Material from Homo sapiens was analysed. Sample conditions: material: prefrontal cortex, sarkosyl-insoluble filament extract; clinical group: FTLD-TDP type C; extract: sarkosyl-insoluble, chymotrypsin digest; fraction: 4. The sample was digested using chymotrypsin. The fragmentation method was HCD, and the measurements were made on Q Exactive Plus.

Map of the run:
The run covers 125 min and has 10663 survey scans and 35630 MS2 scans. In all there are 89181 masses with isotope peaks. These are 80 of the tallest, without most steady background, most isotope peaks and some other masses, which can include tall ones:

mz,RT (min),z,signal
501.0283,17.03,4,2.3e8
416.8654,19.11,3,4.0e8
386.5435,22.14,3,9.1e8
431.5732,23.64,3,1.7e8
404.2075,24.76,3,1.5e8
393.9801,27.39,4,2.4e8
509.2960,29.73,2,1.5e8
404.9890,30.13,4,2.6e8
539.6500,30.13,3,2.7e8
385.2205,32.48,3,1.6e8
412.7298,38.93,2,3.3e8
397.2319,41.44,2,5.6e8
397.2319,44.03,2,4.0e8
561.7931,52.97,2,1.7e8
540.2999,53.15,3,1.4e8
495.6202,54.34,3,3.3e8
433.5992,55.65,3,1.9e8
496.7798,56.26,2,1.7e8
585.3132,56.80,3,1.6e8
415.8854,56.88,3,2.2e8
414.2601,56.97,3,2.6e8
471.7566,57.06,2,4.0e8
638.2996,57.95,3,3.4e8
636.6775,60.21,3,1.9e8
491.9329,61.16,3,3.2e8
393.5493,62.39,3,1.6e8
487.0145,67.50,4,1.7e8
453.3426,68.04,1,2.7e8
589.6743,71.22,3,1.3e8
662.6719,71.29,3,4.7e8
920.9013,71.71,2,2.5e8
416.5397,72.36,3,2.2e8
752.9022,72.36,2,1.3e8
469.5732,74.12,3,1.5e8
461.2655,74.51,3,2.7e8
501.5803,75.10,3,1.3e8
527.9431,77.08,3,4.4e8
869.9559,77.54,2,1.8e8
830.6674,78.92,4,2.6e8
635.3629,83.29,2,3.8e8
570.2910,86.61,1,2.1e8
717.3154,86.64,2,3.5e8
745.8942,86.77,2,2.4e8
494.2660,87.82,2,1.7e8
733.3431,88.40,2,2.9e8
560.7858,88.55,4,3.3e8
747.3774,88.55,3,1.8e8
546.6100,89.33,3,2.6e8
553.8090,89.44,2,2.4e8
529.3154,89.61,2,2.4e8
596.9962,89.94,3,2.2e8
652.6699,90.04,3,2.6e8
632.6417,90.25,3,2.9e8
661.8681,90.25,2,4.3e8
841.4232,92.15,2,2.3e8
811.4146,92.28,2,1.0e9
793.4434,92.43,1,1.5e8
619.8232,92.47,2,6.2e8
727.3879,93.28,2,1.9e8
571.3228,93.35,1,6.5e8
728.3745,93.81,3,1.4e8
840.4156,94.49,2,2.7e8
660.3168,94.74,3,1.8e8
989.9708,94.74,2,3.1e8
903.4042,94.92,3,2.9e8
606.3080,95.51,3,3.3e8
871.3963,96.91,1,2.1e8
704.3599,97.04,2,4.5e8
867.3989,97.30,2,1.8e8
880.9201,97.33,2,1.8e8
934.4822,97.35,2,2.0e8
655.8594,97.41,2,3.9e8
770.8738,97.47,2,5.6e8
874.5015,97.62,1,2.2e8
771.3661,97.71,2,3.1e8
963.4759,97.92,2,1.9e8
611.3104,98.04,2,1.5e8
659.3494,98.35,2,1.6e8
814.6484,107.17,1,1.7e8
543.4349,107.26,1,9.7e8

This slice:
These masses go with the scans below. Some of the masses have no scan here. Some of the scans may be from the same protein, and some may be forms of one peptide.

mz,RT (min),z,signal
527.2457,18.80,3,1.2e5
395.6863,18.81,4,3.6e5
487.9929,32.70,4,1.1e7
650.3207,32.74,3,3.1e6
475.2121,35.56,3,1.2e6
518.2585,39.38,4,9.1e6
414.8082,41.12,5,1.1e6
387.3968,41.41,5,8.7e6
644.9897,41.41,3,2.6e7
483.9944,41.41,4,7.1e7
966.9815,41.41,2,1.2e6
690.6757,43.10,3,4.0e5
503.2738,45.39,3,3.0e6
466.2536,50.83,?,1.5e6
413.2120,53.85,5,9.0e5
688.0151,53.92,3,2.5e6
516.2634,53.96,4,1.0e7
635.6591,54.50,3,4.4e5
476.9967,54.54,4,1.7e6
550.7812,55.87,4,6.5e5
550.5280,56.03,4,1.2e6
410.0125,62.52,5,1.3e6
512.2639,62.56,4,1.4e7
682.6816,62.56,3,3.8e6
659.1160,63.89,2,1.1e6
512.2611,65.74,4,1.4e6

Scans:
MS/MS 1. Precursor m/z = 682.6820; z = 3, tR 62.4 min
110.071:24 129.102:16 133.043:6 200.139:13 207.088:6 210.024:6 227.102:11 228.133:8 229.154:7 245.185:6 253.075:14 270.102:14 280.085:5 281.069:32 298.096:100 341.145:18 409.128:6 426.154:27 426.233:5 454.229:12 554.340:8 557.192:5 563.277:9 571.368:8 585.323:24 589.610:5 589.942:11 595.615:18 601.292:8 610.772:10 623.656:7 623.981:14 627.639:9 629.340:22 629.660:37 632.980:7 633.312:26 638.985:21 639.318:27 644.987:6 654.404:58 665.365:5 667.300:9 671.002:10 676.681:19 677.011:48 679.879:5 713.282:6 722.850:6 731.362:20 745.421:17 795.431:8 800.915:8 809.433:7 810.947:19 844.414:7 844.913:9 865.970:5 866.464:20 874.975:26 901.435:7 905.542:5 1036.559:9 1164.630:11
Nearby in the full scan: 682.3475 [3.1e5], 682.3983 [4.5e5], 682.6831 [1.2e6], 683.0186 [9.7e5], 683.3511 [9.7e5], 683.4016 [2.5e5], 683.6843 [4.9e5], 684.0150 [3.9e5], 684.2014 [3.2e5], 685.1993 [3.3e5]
Best hit: C(+57.02)HQMGVVHRDLKPENLL (0.99)
Protein: Calcium/calmodulin-dependent protein kinase type II subunit alpha (CAMK2A, Q9UQM7) (or a close relative)
Peak labels:
245.185	y2
585.323	y5
745.421	y13^2
810.947	y14^2
874.975	y15^2
629.340	y16^3
298.096	b2
426.154	b3
557.192	b4
713.282	b6
610.772	b10^2
731.362	b12^2
844.414	b14^2
901.435	b15^2
865.970	y15-H2O^2
866.464	y15-NH3^2
280.085	b2-H2O
409.128	b3-NH3
722.850	b12-NH3^2
133.043	a1
270.102	a2
676.681	precursor-H2O^3
677.011	precursor-NH3^3
200.139	int(NL-CO)
227.102	int(PE)
228.133	int(NL)
341.145	int(PEN)
454.229	int(PENL)
110.071	imm(H)
844.913	b14^2 13C

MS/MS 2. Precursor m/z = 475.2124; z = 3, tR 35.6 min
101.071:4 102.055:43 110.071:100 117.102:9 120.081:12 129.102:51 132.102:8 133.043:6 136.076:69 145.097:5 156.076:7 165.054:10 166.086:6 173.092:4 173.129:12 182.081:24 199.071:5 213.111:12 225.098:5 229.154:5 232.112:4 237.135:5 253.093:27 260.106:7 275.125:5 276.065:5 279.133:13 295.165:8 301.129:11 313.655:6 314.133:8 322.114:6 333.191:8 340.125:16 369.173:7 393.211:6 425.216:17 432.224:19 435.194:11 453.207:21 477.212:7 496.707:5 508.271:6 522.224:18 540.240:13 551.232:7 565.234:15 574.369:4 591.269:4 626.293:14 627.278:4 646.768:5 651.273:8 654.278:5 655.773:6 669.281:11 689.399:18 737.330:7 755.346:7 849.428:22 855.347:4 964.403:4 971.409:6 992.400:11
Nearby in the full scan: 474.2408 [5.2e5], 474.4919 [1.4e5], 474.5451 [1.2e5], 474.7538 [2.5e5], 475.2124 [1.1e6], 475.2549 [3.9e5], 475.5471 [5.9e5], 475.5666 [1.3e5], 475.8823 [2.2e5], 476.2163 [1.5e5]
Best hit: HDSISEEGHHYL (0.99)
Protein: Calcium/calmodulin-dependent protein kinase type II subunit alpha (CAMK2A, Q9UQM7)
Peak labels:
132.102	y1
295.165	y2
432.224	y3
313.655	y5^2
755.346	y6
971.409	y8
253.093	b2
340.125	b3
453.207	b4
540.240	b5
669.281	b6
855.347	b8
992.400	b9
496.707	b9^2
565.234	b10^2
646.768	b11^2
737.330	y6-H2O
369.173	y6-H2O^2
477.212	y8-H2O^2
322.114	b3-H2O
435.194	b4-H2O
522.224	b5-H2O
651.273	b6-H2O
225.098	a2
425.216	a4
275.125	int(HH)
301.129	int(HY)
102.055	imm(E)
110.071	imm(H)
136.076	imm(Y)

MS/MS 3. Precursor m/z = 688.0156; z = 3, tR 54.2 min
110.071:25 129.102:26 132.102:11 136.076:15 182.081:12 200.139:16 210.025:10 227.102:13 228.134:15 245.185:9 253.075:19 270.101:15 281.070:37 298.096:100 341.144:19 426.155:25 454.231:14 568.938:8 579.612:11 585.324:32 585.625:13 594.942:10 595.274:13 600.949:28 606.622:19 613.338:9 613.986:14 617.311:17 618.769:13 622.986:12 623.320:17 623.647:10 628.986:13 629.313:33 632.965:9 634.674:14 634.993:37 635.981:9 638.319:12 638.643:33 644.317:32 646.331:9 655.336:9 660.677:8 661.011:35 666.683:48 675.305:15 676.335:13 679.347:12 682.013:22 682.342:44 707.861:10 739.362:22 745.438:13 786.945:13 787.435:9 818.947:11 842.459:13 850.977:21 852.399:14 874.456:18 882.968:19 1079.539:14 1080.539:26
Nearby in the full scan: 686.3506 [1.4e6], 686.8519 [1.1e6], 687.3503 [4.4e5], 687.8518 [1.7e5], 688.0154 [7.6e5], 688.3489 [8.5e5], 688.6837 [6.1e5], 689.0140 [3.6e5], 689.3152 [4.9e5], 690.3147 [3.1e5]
Against scan 1, this peptide measures about 16.00 Da heavier. Shared peaks include that scan's b2, b3, y2, y5 and y13^2. Shifted by that mass, divided by the ion's charge: scan 1's b10^2 to 618.769, b12^2 to 739.362, b14^2 to 852.399, y14^2 to 818.947, y15^2 to 882.968.
Best hit: C(+57.02)HQM(+15.99)GVVHRDLKPENLL (0.99)
Protein: Calcium/calmodulin-dependent protein kinase type II subunit alpha (CAMK2A, Q9UQM7) (or a close relative)
Peak labels:
132.102	y1
245.185	y2
585.324	y5
745.438	y13^2
818.947	y14^2
882.968	y15^2
634.674	y16^3
298.096	b2
426.155	b3
618.769	b10^2
675.305	b11^2
739.362	b12^2
852.399	b14^2
786.945	y14-CH4SO^2
850.977	y15-CH4SO^2
874.456	y15-NH3^2
270.101	a2
666.683	precursor-CH4SO^3
682.013	precursor-H2O^3
682.342	precursor-NH3^3
341.144	int(PEN)
454.231	int(PENL)
110.071	imm(H)

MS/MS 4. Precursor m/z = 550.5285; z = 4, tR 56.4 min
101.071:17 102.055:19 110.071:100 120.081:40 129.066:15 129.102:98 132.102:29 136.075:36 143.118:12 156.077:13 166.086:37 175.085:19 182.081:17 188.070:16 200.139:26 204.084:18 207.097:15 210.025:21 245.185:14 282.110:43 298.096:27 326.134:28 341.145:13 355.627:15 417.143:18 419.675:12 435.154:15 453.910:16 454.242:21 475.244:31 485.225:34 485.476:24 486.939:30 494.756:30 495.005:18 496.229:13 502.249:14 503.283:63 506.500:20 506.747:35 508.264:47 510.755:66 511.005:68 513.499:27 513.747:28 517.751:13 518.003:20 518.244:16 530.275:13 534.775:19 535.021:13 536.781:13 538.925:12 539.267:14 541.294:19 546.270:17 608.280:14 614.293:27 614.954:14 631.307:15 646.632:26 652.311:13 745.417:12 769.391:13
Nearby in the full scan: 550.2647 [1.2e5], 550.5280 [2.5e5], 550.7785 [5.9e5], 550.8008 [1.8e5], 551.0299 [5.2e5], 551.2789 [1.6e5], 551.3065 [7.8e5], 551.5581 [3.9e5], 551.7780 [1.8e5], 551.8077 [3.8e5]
Against scan 3, this peptide measures about 137.06 Da heavier. Shared peaks include scan 3's y1 and y2. Shifted by that mass: that scan's b2 to 435.154 (b3 here).
Best hit: HC(+57.02)HQM(+15.99)GVVHRDLKPENLL (0.99)
Protein: Calcium/calmodulin-dependent protein kinase type II subunit alpha (CAMK2A, Q9UQM7) (or a close relative)
Peak labels:
132.102	y1
245.185	y2
298.096	b2
435.154	b3
282.110	b4^2
355.627	b5^2
496.229	b12^3
538.925	b13^3
614.293	b15^3
652.311	b16^3
417.143	b3-H2O
546.270	precursor-NH3^4
341.145	int(PEN)
508.264	int(VHRD)
101.071	imm(Q)
102.055	imm(E)
110.071	imm(H)

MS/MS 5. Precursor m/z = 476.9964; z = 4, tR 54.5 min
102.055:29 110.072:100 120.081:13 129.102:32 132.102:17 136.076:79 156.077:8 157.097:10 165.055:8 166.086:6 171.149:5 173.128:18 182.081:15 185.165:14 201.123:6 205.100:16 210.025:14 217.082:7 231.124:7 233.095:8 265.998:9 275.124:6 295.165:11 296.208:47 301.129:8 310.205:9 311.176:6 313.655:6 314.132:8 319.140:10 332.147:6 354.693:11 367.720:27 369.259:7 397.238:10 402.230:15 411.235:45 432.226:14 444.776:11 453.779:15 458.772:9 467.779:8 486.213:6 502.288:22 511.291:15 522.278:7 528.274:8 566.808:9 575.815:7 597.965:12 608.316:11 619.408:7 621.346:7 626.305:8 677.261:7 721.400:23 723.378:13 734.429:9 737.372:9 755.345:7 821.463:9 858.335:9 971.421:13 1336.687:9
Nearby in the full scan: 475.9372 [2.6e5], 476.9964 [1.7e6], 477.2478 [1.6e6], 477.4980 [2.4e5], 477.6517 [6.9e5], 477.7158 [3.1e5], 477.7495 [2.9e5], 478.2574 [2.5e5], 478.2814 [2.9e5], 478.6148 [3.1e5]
Compared with scan 2, this peptide measures about 481.34 Da heavier. Shared peaks include scan 2's y1, y2, y3, y5^2, y6 and y8. Shifted by that mass, divided by the ion's charge: scan 2's b2 to 734.429 (b6 here), b3 to 821.463 (b7 here), b8 to 1336.687 (b12 here), b9^2 to 737.372 (b13^2 here).
Best hit: IVRLHDSISEEGHHYL (0.99)
Protein: Calcium/calmodulin-dependent protein kinase type II subunit alpha (CAMK2A, Q9UQM7)
Peak labels:
132.102	y1
295.165	y2
432.226	y3
626.305	y5
313.655	y5^2
755.345	y6
971.421	y8
486.213	y8^2
597.965	y15^3
369.259	b3
619.408	b5
310.205	b5^2
734.429	b6
367.720	b6^2
821.463	b7
411.235	b7^2
467.779	b8^2
511.291	b9^2
575.815	b10^2
1336.687	b12
737.372	b13^2
402.230	b7-H2O^2
458.772	b8-H2O^2
502.288	b9-H2O^2
566.808	b10-H2O^2
185.165	a2
173.128	int(SI-CO)
201.123	int(SI)
217.082	int(SE)
275.124	int(HH)
301.129	int(HY)
332.147	int(GHH)
522.278	int(RLHD)
102.055	imm(E)
110.072	imm(H)
136.076	imm(Y)

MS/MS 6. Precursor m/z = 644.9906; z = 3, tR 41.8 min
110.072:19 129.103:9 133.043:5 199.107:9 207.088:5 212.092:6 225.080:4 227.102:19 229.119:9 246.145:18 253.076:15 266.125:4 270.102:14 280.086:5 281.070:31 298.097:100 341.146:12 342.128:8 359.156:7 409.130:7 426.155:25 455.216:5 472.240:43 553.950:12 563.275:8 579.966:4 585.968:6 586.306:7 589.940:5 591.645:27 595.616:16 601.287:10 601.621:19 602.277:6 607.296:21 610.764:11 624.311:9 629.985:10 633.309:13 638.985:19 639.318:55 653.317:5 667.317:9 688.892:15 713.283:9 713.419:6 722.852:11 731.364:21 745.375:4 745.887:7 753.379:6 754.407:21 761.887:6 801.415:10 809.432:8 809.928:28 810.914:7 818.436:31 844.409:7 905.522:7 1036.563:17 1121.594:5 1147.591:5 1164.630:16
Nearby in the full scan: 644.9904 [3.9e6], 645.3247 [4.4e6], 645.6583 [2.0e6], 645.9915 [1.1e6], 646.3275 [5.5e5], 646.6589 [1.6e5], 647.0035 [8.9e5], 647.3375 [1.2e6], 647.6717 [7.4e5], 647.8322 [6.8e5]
Against scan 1, this peptide measures about 113.07 Da lighter. Recurring here: scan 1's b2, b3, b6, b12^2 and b14^2. Moved by the same mass, divided by the ion's charge: that scan's y5 to 472.240 (y4 here), y13^2 to 688.892 (y12^2 here), y14^2 to 754.407 (y13^2 here), y15^2 to 818.436 (y14^2 here), y16^3 to 591.645 (y15^3 here).
Best hit: C(+57.02)HQMGVVHRDLKPENL (0.99)
Protein: Calcium/calmodulin-dependent protein kinase type II subunit alpha (CAMK2A, Q9UQM7) (or a close relative)
Peak labels:
246.145	y2
472.240	y4
713.419	y6
688.892	y12^2
754.407	y13^2
818.436	y14^2
591.645	y15^3
298.097	b2
426.155	b3
713.283	b6
667.317	b11^2
731.364	b12^2
844.409	b14^2
229.119	y2-NH3
455.216	y4-NH3
745.887	y13-NH3^2
809.432	y14-H2O^2
809.928	y14-NH3^2
280.086	b2-H2O
409.130	b3-NH3
722.852	b12-NH3^2
133.043	a1
270.102	a2
638.985	precursor-H2O^3
639.318	precursor-NH3^3
199.107	int(PE-CO)
227.102	int(PE)
266.125	int(HQ)
341.146	int(PEN)
110.072	imm(H)

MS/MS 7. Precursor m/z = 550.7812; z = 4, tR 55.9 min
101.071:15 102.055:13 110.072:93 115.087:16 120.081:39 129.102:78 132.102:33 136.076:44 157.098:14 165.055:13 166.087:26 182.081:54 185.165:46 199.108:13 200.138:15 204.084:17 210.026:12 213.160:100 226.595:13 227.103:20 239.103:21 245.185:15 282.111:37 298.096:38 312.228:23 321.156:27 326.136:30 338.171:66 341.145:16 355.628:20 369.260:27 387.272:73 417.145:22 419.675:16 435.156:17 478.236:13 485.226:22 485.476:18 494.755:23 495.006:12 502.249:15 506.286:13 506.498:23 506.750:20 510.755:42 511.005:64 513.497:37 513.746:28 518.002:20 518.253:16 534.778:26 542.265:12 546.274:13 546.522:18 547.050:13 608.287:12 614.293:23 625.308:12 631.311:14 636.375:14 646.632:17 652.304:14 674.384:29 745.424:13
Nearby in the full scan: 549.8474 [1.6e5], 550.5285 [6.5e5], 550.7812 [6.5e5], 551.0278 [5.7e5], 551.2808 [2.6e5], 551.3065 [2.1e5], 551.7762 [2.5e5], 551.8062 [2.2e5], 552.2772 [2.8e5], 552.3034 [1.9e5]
Best hit: HC(+57.02)HQM(+15.99)GVVHRDLKPENLL as its M+1 isotope (0.90)
Protein: Calcium/calmodulin-dependent protein kinase type II subunit alpha (CAMK2A, Q9UQM7) (or a close relative)
Peak labels:
132.102	y1
245.185	y2
745.424	y13^2
298.096	b2
435.156	b3
282.111	b4^2
355.628	b5^2
614.293	b15^3
652.304	b16^3
417.145	b3-H2O
546.274	precursor-NH3^4
101.071	imm(Q)
102.055	imm(E)
110.072	imm(H)
546.522	precursor-NH3^4 13C

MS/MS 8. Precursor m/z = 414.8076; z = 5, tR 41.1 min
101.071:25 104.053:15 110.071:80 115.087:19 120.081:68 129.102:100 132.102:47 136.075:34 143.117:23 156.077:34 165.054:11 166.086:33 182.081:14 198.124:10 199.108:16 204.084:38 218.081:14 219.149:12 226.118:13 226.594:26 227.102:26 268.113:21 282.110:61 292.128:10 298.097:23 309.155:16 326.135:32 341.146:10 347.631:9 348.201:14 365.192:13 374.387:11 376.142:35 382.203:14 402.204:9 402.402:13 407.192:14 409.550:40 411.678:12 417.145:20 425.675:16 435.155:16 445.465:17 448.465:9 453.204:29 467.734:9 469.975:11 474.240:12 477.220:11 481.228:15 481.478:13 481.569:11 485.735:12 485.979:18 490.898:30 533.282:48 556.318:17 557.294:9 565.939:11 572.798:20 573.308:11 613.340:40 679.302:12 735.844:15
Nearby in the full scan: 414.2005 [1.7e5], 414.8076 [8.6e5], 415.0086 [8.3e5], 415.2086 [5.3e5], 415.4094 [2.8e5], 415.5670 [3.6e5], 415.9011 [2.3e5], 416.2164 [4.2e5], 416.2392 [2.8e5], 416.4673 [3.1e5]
Relative to scan 4, the neutral mass is about 129.08 Da lighter. Recurring here: scan 4's b2, b3, b4^2 and y1. Moved by the same mass, divided by the ion's charge: that scan's b12^3 to 453.204 (b11^3 here).
Best hit: HC(+57.02)HQMGVVHRDLKPENL (0.99)
Protein: Calcium/calmodulin-dependent protein kinase type II subunit alpha (CAMK2A, Q9UQM7) (or a close relative)
Peak labels:
132.102	y1
298.097	b2
435.155	b3
218.081	b3^2
282.110	b4^2
347.631	b5^2
376.142	b6^2
425.675	b7^2
679.302	b11^2
453.204	b11^3
735.844	b12^2
490.898	b12^3
417.145	b3-H2O
341.146	int(PEN)
101.071	imm(Q)
104.053	imm(M)
110.071	imm(H)
Likely interfering peptide: HLGGPAVGPRGNL (3+), giving b4 365.192, b6 533.282, y5 556.318, y6 613.340

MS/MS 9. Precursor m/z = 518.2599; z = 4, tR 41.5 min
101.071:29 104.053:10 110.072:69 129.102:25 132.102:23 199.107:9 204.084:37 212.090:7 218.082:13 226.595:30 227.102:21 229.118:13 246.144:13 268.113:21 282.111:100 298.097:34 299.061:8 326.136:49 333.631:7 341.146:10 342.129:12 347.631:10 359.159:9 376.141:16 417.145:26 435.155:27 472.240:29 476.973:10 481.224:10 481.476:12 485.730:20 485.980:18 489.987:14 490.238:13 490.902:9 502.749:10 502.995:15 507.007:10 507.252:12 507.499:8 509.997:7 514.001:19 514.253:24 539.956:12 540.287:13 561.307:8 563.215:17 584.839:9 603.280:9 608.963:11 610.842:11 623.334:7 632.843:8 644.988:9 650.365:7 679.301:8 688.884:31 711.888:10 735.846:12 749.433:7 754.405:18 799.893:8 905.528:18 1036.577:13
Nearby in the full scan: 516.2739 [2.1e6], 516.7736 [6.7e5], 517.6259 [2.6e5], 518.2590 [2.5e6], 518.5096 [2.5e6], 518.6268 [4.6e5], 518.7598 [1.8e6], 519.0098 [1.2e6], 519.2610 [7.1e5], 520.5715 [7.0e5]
Same neutral mass as scan 8, in a different charge state and at about the same time. The peaks in common include scan 8's b3^2, b4^2, b5^2, b6^2, b11^2, b12^2, b12^3 and y1.
Best hit: HC(+57.02)HQMGVVHRDLKPENL (0.99)
Protein: Calcium/calmodulin-dependent protein kinase type II subunit alpha (CAMK2A, Q9UQM7) (or a close relative)
Peak labels:
132.102	y1
246.144	y2
472.240	y4
561.307	y9^2
610.842	y10^2
688.884	y12^2
754.405	y13^2
644.988	y16^3
298.097	b2
435.155	b3
218.082	b3^2
563.215	b4
282.111	b4^2
347.631	b5^2
376.141	b6^2
679.301	b11^2
735.846	b12^2
490.902	b12^3
799.893	b13^2
608.963	b15^3
229.118	y2-NH3
417.145	b3-H2O
514.001	precursor-NH3^4
199.107	int(PE-CO)
227.102	int(PE)
341.146	int(PEN)
101.071	imm(Q)
104.053	imm(M)
110.072	imm(H)
514.253	precursor-NH3^4 13C

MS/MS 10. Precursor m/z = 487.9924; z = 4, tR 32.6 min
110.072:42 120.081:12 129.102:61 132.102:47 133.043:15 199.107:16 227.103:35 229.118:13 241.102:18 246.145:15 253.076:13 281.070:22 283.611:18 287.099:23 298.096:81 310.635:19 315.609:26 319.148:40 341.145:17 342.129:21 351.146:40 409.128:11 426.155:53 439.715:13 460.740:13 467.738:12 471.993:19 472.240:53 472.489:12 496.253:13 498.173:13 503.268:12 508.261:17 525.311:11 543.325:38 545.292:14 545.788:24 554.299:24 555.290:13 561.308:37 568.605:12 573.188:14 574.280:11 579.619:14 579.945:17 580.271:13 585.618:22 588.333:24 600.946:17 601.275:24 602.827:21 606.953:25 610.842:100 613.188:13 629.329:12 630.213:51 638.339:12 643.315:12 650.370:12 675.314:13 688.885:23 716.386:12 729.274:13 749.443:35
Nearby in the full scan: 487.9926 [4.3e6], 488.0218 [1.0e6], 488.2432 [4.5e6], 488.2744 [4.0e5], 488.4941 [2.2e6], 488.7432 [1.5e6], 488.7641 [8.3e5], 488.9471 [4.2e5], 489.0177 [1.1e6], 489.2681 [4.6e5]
Relative to scan 6, the neutral mass is about 15.99 Da heavier. Recurring here: scan 6's b2, b3, y2, y4 and y12^2. Shifted by that mass, divided by the ion's charge: scan 6's b6 to 729.274, b11^2 to 675.314.
Best hit: C(+57.02)HQM(+15.99)GVVHRDLKPENL (0.99)
Protein: Calcium/calmodulin-dependent protein kinase type II subunit alpha (CAMK2A, Q9UQM7) (or a close relative)
Peak labels:
132.102	y1
246.145	y2
472.240	y4
561.308	y9^2
610.842	y10^2
688.885	y12^2
298.096	b2
426.155	b3
573.188	b4
287.099	b4^2
630.213	b5
315.609	b5^2
729.274	b6
675.314	b11^2
568.605	b14^3
229.118	y2-NH3
409.128	b3-NH3
613.188	b5-NH3
133.043	a1
471.993	precursor-CH4SO^4
199.107	int(PE-CO)
227.103	int(PE)
341.145	int(PEN)
508.261	int(VHRD)
110.072	imm(H)

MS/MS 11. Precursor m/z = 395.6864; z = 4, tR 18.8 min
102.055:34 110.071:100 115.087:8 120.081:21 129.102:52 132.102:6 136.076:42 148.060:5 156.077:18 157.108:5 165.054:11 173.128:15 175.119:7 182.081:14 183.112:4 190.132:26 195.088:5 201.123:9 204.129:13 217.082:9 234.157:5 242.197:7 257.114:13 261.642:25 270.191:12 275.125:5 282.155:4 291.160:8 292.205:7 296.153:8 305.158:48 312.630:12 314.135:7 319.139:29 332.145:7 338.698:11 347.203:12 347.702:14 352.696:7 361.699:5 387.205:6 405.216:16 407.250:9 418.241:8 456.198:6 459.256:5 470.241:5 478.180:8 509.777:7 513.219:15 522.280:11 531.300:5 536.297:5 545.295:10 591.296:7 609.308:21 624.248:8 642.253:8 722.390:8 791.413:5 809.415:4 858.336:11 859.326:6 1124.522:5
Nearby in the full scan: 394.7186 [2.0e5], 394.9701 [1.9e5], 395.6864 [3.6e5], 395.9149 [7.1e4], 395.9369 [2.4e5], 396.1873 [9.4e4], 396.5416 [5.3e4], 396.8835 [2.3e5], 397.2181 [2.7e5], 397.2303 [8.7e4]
Best hit: RLHDSISEEGHHY (0.99)
Protein: Calcium/calmodulin-dependent protein kinase type II subunit alpha (CAMK2A, Q9UQM7)
Peak labels:
182.081	y1
319.139	y2
456.198	y3
513.219	y4
257.114	y4^2
858.336	y7
270.191	b2
407.250	b3
204.129	b3^2
522.280	b4
261.642	b4^2
609.308	b5
305.158	b5^2
722.390	b6
361.699	b6^2
405.216	b7^2
1124.522	b10
624.248	y5-H2O
312.630	y5-H2O^2
591.296	b5-H2O
296.153	b5-H2O^2
352.696	b6-H2O^2
791.413	b7-H2O
242.197	a2
173.128	int(SI-CO)
183.112	int(SI-H2O)
195.088	int(GH)
201.123	int(SI)
217.082	int(SE)
275.125	int(HH)
332.145	int(GHH)
102.055	imm(E)
110.071	imm(H)
136.076	imm(Y)

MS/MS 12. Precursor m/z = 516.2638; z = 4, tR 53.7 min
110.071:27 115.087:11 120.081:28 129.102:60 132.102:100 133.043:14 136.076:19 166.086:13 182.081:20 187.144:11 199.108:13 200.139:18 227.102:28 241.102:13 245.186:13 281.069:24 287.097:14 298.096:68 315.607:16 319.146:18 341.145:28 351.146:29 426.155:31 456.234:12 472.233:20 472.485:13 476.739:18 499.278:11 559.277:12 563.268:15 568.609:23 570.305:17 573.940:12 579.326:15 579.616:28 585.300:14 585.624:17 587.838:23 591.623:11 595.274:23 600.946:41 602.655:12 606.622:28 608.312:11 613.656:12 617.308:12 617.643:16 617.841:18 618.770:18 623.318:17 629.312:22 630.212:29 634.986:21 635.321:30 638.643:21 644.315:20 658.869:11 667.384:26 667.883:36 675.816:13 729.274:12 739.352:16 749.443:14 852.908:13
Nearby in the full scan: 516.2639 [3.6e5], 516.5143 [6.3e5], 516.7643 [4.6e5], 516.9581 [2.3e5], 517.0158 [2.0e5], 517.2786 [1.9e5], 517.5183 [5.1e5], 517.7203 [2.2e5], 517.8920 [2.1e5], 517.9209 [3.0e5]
The same neutral mass as scan 3, at another charge. Shared peaks include that scan's b2, b3, b10^2, b12^2, y1 and y2.
Best hit: C(+57.02)HQM(+15.99)GVVHRDLKPENLL (0.99)
Protein: Calcium/calmodulin-dependent protein kinase type II subunit alpha (CAMK2A, Q9UQM7) (or a close relative)
Peak labels:
132.102	y1
245.186	y2
617.841	y10^2
667.384	y11^2
298.096	b2
426.155	b3
287.097	b4^2
630.212	b5
315.607	b5^2
729.274	b6
618.770	b10^2
739.352	b12^2
568.609	b14^3
606.622	b15^3
644.315	b16^3
658.869	y11-NH3^2
133.043	a1
341.145	int(PEN)
110.071	imm(H)
667.883	y11^2 13C

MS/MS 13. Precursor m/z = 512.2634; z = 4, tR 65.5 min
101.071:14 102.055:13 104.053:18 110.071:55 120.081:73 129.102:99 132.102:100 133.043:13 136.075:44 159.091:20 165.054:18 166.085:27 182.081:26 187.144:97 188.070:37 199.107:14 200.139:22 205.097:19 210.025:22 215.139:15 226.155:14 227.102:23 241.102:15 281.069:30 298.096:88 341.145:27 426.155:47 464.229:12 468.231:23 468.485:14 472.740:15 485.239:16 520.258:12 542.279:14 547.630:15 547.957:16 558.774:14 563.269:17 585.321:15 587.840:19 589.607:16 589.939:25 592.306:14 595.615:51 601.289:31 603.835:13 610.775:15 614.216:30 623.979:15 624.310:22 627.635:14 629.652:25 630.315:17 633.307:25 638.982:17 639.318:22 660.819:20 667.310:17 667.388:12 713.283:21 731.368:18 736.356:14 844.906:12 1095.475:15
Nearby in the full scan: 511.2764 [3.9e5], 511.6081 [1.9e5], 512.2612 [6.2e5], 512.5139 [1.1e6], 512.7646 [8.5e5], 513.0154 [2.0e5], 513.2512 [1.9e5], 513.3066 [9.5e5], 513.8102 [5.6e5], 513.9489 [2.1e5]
The same neutral mass as scan 1, in a different charge state, but 3 min later. Shared peaks include scan 1's b2, b3, b6, b10^2, b12^2 and y5.
Best hit: C(+57.02)HQMGVVHRDLKPENLL (0.99)
Protein: Calcium/calmodulin-dependent protein kinase type II subunit alpha (CAMK2A, Q9UQM7) (or a close relative)
Peak labels:
132.102	y1
585.321	y5
667.388	y11^2
298.096	b2
426.155	b3
614.216	b5
713.283	b6
610.775	b10^2
667.310	b11^2
731.368	b12^2
520.258	b13^3
563.269	b14^3
601.289	b15^3
638.982	b16^3
133.043	a1
341.145	int(PEN)
101.071	imm(Q)
102.055	imm(E)
104.053	imm(M)
110.071	imm(H)
639.318	b16^3 13C

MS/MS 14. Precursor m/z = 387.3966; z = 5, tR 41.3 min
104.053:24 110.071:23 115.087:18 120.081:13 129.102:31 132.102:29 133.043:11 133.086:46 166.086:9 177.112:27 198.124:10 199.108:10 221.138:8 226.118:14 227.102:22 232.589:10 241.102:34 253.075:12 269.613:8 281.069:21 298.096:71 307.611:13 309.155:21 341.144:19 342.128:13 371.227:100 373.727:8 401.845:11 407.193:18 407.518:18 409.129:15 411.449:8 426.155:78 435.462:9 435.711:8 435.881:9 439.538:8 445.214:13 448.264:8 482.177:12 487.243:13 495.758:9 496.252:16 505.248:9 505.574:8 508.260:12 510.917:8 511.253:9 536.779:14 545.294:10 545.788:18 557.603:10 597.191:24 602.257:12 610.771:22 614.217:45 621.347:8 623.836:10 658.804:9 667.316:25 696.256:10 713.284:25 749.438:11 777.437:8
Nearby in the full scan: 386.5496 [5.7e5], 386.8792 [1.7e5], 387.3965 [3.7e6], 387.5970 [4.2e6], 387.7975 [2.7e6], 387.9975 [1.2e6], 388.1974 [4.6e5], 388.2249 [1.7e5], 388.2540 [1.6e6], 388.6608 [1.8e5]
The same neutral mass as scan 6, in a different charge state and at about the same time. The peaks in common include that scan's b2, b3, b6 and b11^2.
Best hit: C(+57.02)HQMGVVHRDLKPENL (0.90)
Protein: Calcium/calmodulin-dependent protein kinase type II subunit alpha (CAMK2A, Q9UQM7) (or a close relative)
Peak labels:
132.102	y1
298.096	b2
426.155	b3
614.217	b5
307.611	b5^2
713.284	b6
610.771	b10^2
407.518	b10^3
667.316	b11^2
445.214	b11^3
409.129	b3-NH3
597.191	b5-NH3
696.256	b6-NH3
602.257	b10-NH3^2
658.804	b11-NH3^2
133.043	a1
341.144	int(PEN)
508.260	int(VHRD)
104.053	imm(M)
110.071	imm(H)

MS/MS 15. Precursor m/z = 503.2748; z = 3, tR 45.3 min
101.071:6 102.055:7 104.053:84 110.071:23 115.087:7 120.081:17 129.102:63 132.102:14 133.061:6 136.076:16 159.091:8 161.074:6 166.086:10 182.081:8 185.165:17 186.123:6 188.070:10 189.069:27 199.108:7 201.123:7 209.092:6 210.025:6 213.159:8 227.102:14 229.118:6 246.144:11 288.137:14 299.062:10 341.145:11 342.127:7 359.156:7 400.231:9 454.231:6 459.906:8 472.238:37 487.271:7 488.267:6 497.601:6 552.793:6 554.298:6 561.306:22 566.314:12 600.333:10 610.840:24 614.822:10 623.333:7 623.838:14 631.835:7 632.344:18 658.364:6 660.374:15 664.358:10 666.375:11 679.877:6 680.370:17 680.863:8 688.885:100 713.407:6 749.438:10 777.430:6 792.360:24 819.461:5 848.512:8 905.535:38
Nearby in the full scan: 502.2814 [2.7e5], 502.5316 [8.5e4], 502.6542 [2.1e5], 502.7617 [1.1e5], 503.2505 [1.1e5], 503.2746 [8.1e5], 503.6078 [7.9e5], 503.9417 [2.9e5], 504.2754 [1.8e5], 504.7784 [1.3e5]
Compared with scan 14, this peptide measures about 425.14 Da lighter. The peaks in common include that scan's y1. Moved by the same mass: scan 14's b5 to 189.069 (b2 here), b6 to 288.137 (b3 here).
Best hit: MGVVHRDLKPENL (0.99)
Protein: Calcium/calmodulin-dependent protein kinase type II subunit alpha (CAMK2A, Q9UQM7) (or a close relative)
Peak labels:
132.102	y1
246.144	y2
472.238	y4
600.333	y5
561.306	y9^2
610.840	y10^2
660.374	y11^2
688.885	y12^2
189.069	b2
288.137	b3
680.370	b6
631.835	b11^2
229.118	y2-NH3
454.231	y4-H2O
552.793	y9-NH3^2
679.877	y12-H2O^2
161.074	a2
497.601	precursor-NH3^3
199.108	int(PE-CO)
209.092	int(PE-H2O)
227.102	int(PE)
341.145	int(PEN)
102.055	imm(E)
104.053	imm(M)
110.071	imm(H)

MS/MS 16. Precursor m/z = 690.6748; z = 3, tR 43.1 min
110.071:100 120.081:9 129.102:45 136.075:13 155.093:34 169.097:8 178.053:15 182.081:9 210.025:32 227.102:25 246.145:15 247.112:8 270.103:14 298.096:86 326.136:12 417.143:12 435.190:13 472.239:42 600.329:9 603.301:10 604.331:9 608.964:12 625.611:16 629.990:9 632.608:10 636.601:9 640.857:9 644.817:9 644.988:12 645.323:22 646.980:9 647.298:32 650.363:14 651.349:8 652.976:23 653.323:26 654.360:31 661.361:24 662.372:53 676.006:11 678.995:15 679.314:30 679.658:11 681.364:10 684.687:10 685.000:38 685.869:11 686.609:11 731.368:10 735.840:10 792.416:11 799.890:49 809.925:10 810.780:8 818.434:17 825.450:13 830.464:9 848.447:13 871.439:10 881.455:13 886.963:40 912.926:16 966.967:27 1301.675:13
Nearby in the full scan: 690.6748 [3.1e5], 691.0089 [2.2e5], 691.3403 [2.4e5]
The same neutral mass as scan 9, in a different charge state, but 2 min later. Recurring here: scan 9's b2, b12^2, b13^2, y2, y4 and y16^3.
Best hit: HC(+57.02)HQMGVVHRDLKPENL (0.90)
Protein: Calcium/calmodulin-dependent protein kinase type II subunit alpha (CAMK2A, Q9UQM7) (or a close relative)
Peak labels:
246.145	y2
472.239	y4
600.329	y5
818.434	y14^2
886.963	y15^2
966.967	y16^2
644.988	y16^3
298.096	b2
735.840	b12^2
799.890	b13^2
912.926	b15^2
809.925	y14-NH3^2
417.143	b3-H2O
270.103	a2
685.000	precursor-NH3^3
227.102	int(PE)
110.071	imm(H)
645.323	y16^3 13C

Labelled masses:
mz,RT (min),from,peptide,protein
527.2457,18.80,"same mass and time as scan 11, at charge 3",RLHDSISEEGHHY,CAMK2A
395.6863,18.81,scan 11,RLHDSISEEGHHY,CAMK2A
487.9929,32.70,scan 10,C(+57.02)HQM(+15.99)GVVHRDLKPENL,CAMK2A (or a close relative)
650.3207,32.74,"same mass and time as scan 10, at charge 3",C(+57.02)HQM(+15.99)GVVHRDLKPENL,CAMK2A (or a close relative)
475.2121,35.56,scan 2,HDSISEEGHHYL,CAMK2A
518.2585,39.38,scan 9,HC(+57.02)HQMGVVHRDLKPENL,CAMK2A (or a close relative)
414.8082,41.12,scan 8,HC(+57.02)HQMGVVHRDLKPENL,CAMK2A (or a close relative)
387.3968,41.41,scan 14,C(+57.02)HQMGVVHRDLKPENL,CAMK2A (or a close relative)
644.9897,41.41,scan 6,C(+57.02)HQMGVVHRDLKPENL,CAMK2A (or a close relative)
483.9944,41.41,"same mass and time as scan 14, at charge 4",C(+57.02)HQMGVVHRDLKPENL,CAMK2A (or a close relative)
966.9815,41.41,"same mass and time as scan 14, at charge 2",C(+57.02)HQMGVVHRDLKPENL,CAMK2A (or a close relative)
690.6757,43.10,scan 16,HC(+57.02)HQMGVVHRDLKPENL,CAMK2A (or a close relative)
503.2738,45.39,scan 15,MGVVHRDLKPENL,CAMK2A (or a close relative)
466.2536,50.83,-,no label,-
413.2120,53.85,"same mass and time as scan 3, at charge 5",C(+57.02)HQM(+15.99)GVVHRDLKPENLL,CAMK2A (or a close relative)
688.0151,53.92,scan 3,C(+57.02)HQM(+15.99)GVVHRDLKPENLL,CAMK2A (or a close relative)
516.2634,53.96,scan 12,C(+57.02)HQM(+15.99)GVVHRDLKPENLL,CAMK2A (or a close relative)
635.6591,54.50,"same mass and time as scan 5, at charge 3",IVRLHDSISEEGHHYL,CAMK2A
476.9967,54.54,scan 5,IVRLHDSISEEGHHYL,CAMK2A
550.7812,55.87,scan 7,HC(+57.02)HQM(+15.99)GVVHRDLKPENLL as its M+1 isotope,CAMK2A (or a close relative)
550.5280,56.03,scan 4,HC(+57.02)HQM(+15.99)GVVHRDLKPENLL,CAMK2A (or a close relative)
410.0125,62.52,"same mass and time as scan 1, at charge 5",C(+57.02)HQMGVVHRDLKPENLL,CAMK2A (or a close relative)
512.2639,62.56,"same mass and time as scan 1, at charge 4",C(+57.02)HQMGVVHRDLKPENLL,CAMK2A (or a close relative)
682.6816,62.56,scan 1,C(+57.02)HQMGVVHRDLKPENLL,CAMK2A (or a close relative)
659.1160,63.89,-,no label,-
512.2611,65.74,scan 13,C(+57.02)HQMGVVHRDLKPENLL,CAMK2A (or a close relative)

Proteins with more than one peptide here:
- Scans 1, 2, 3, 4, 5, 6, 7, 8, 9, 10, 11, 12, 13, 14, 15 and 16: 8 peptides of Calcium/calmodulin-dependent protein kinase type II subunit alpha (CAMK2A, Q9UQM7). These scans cover residues 72-87 and 125-142 of its 478 residues. 5 of the peptides could also come from a close relative.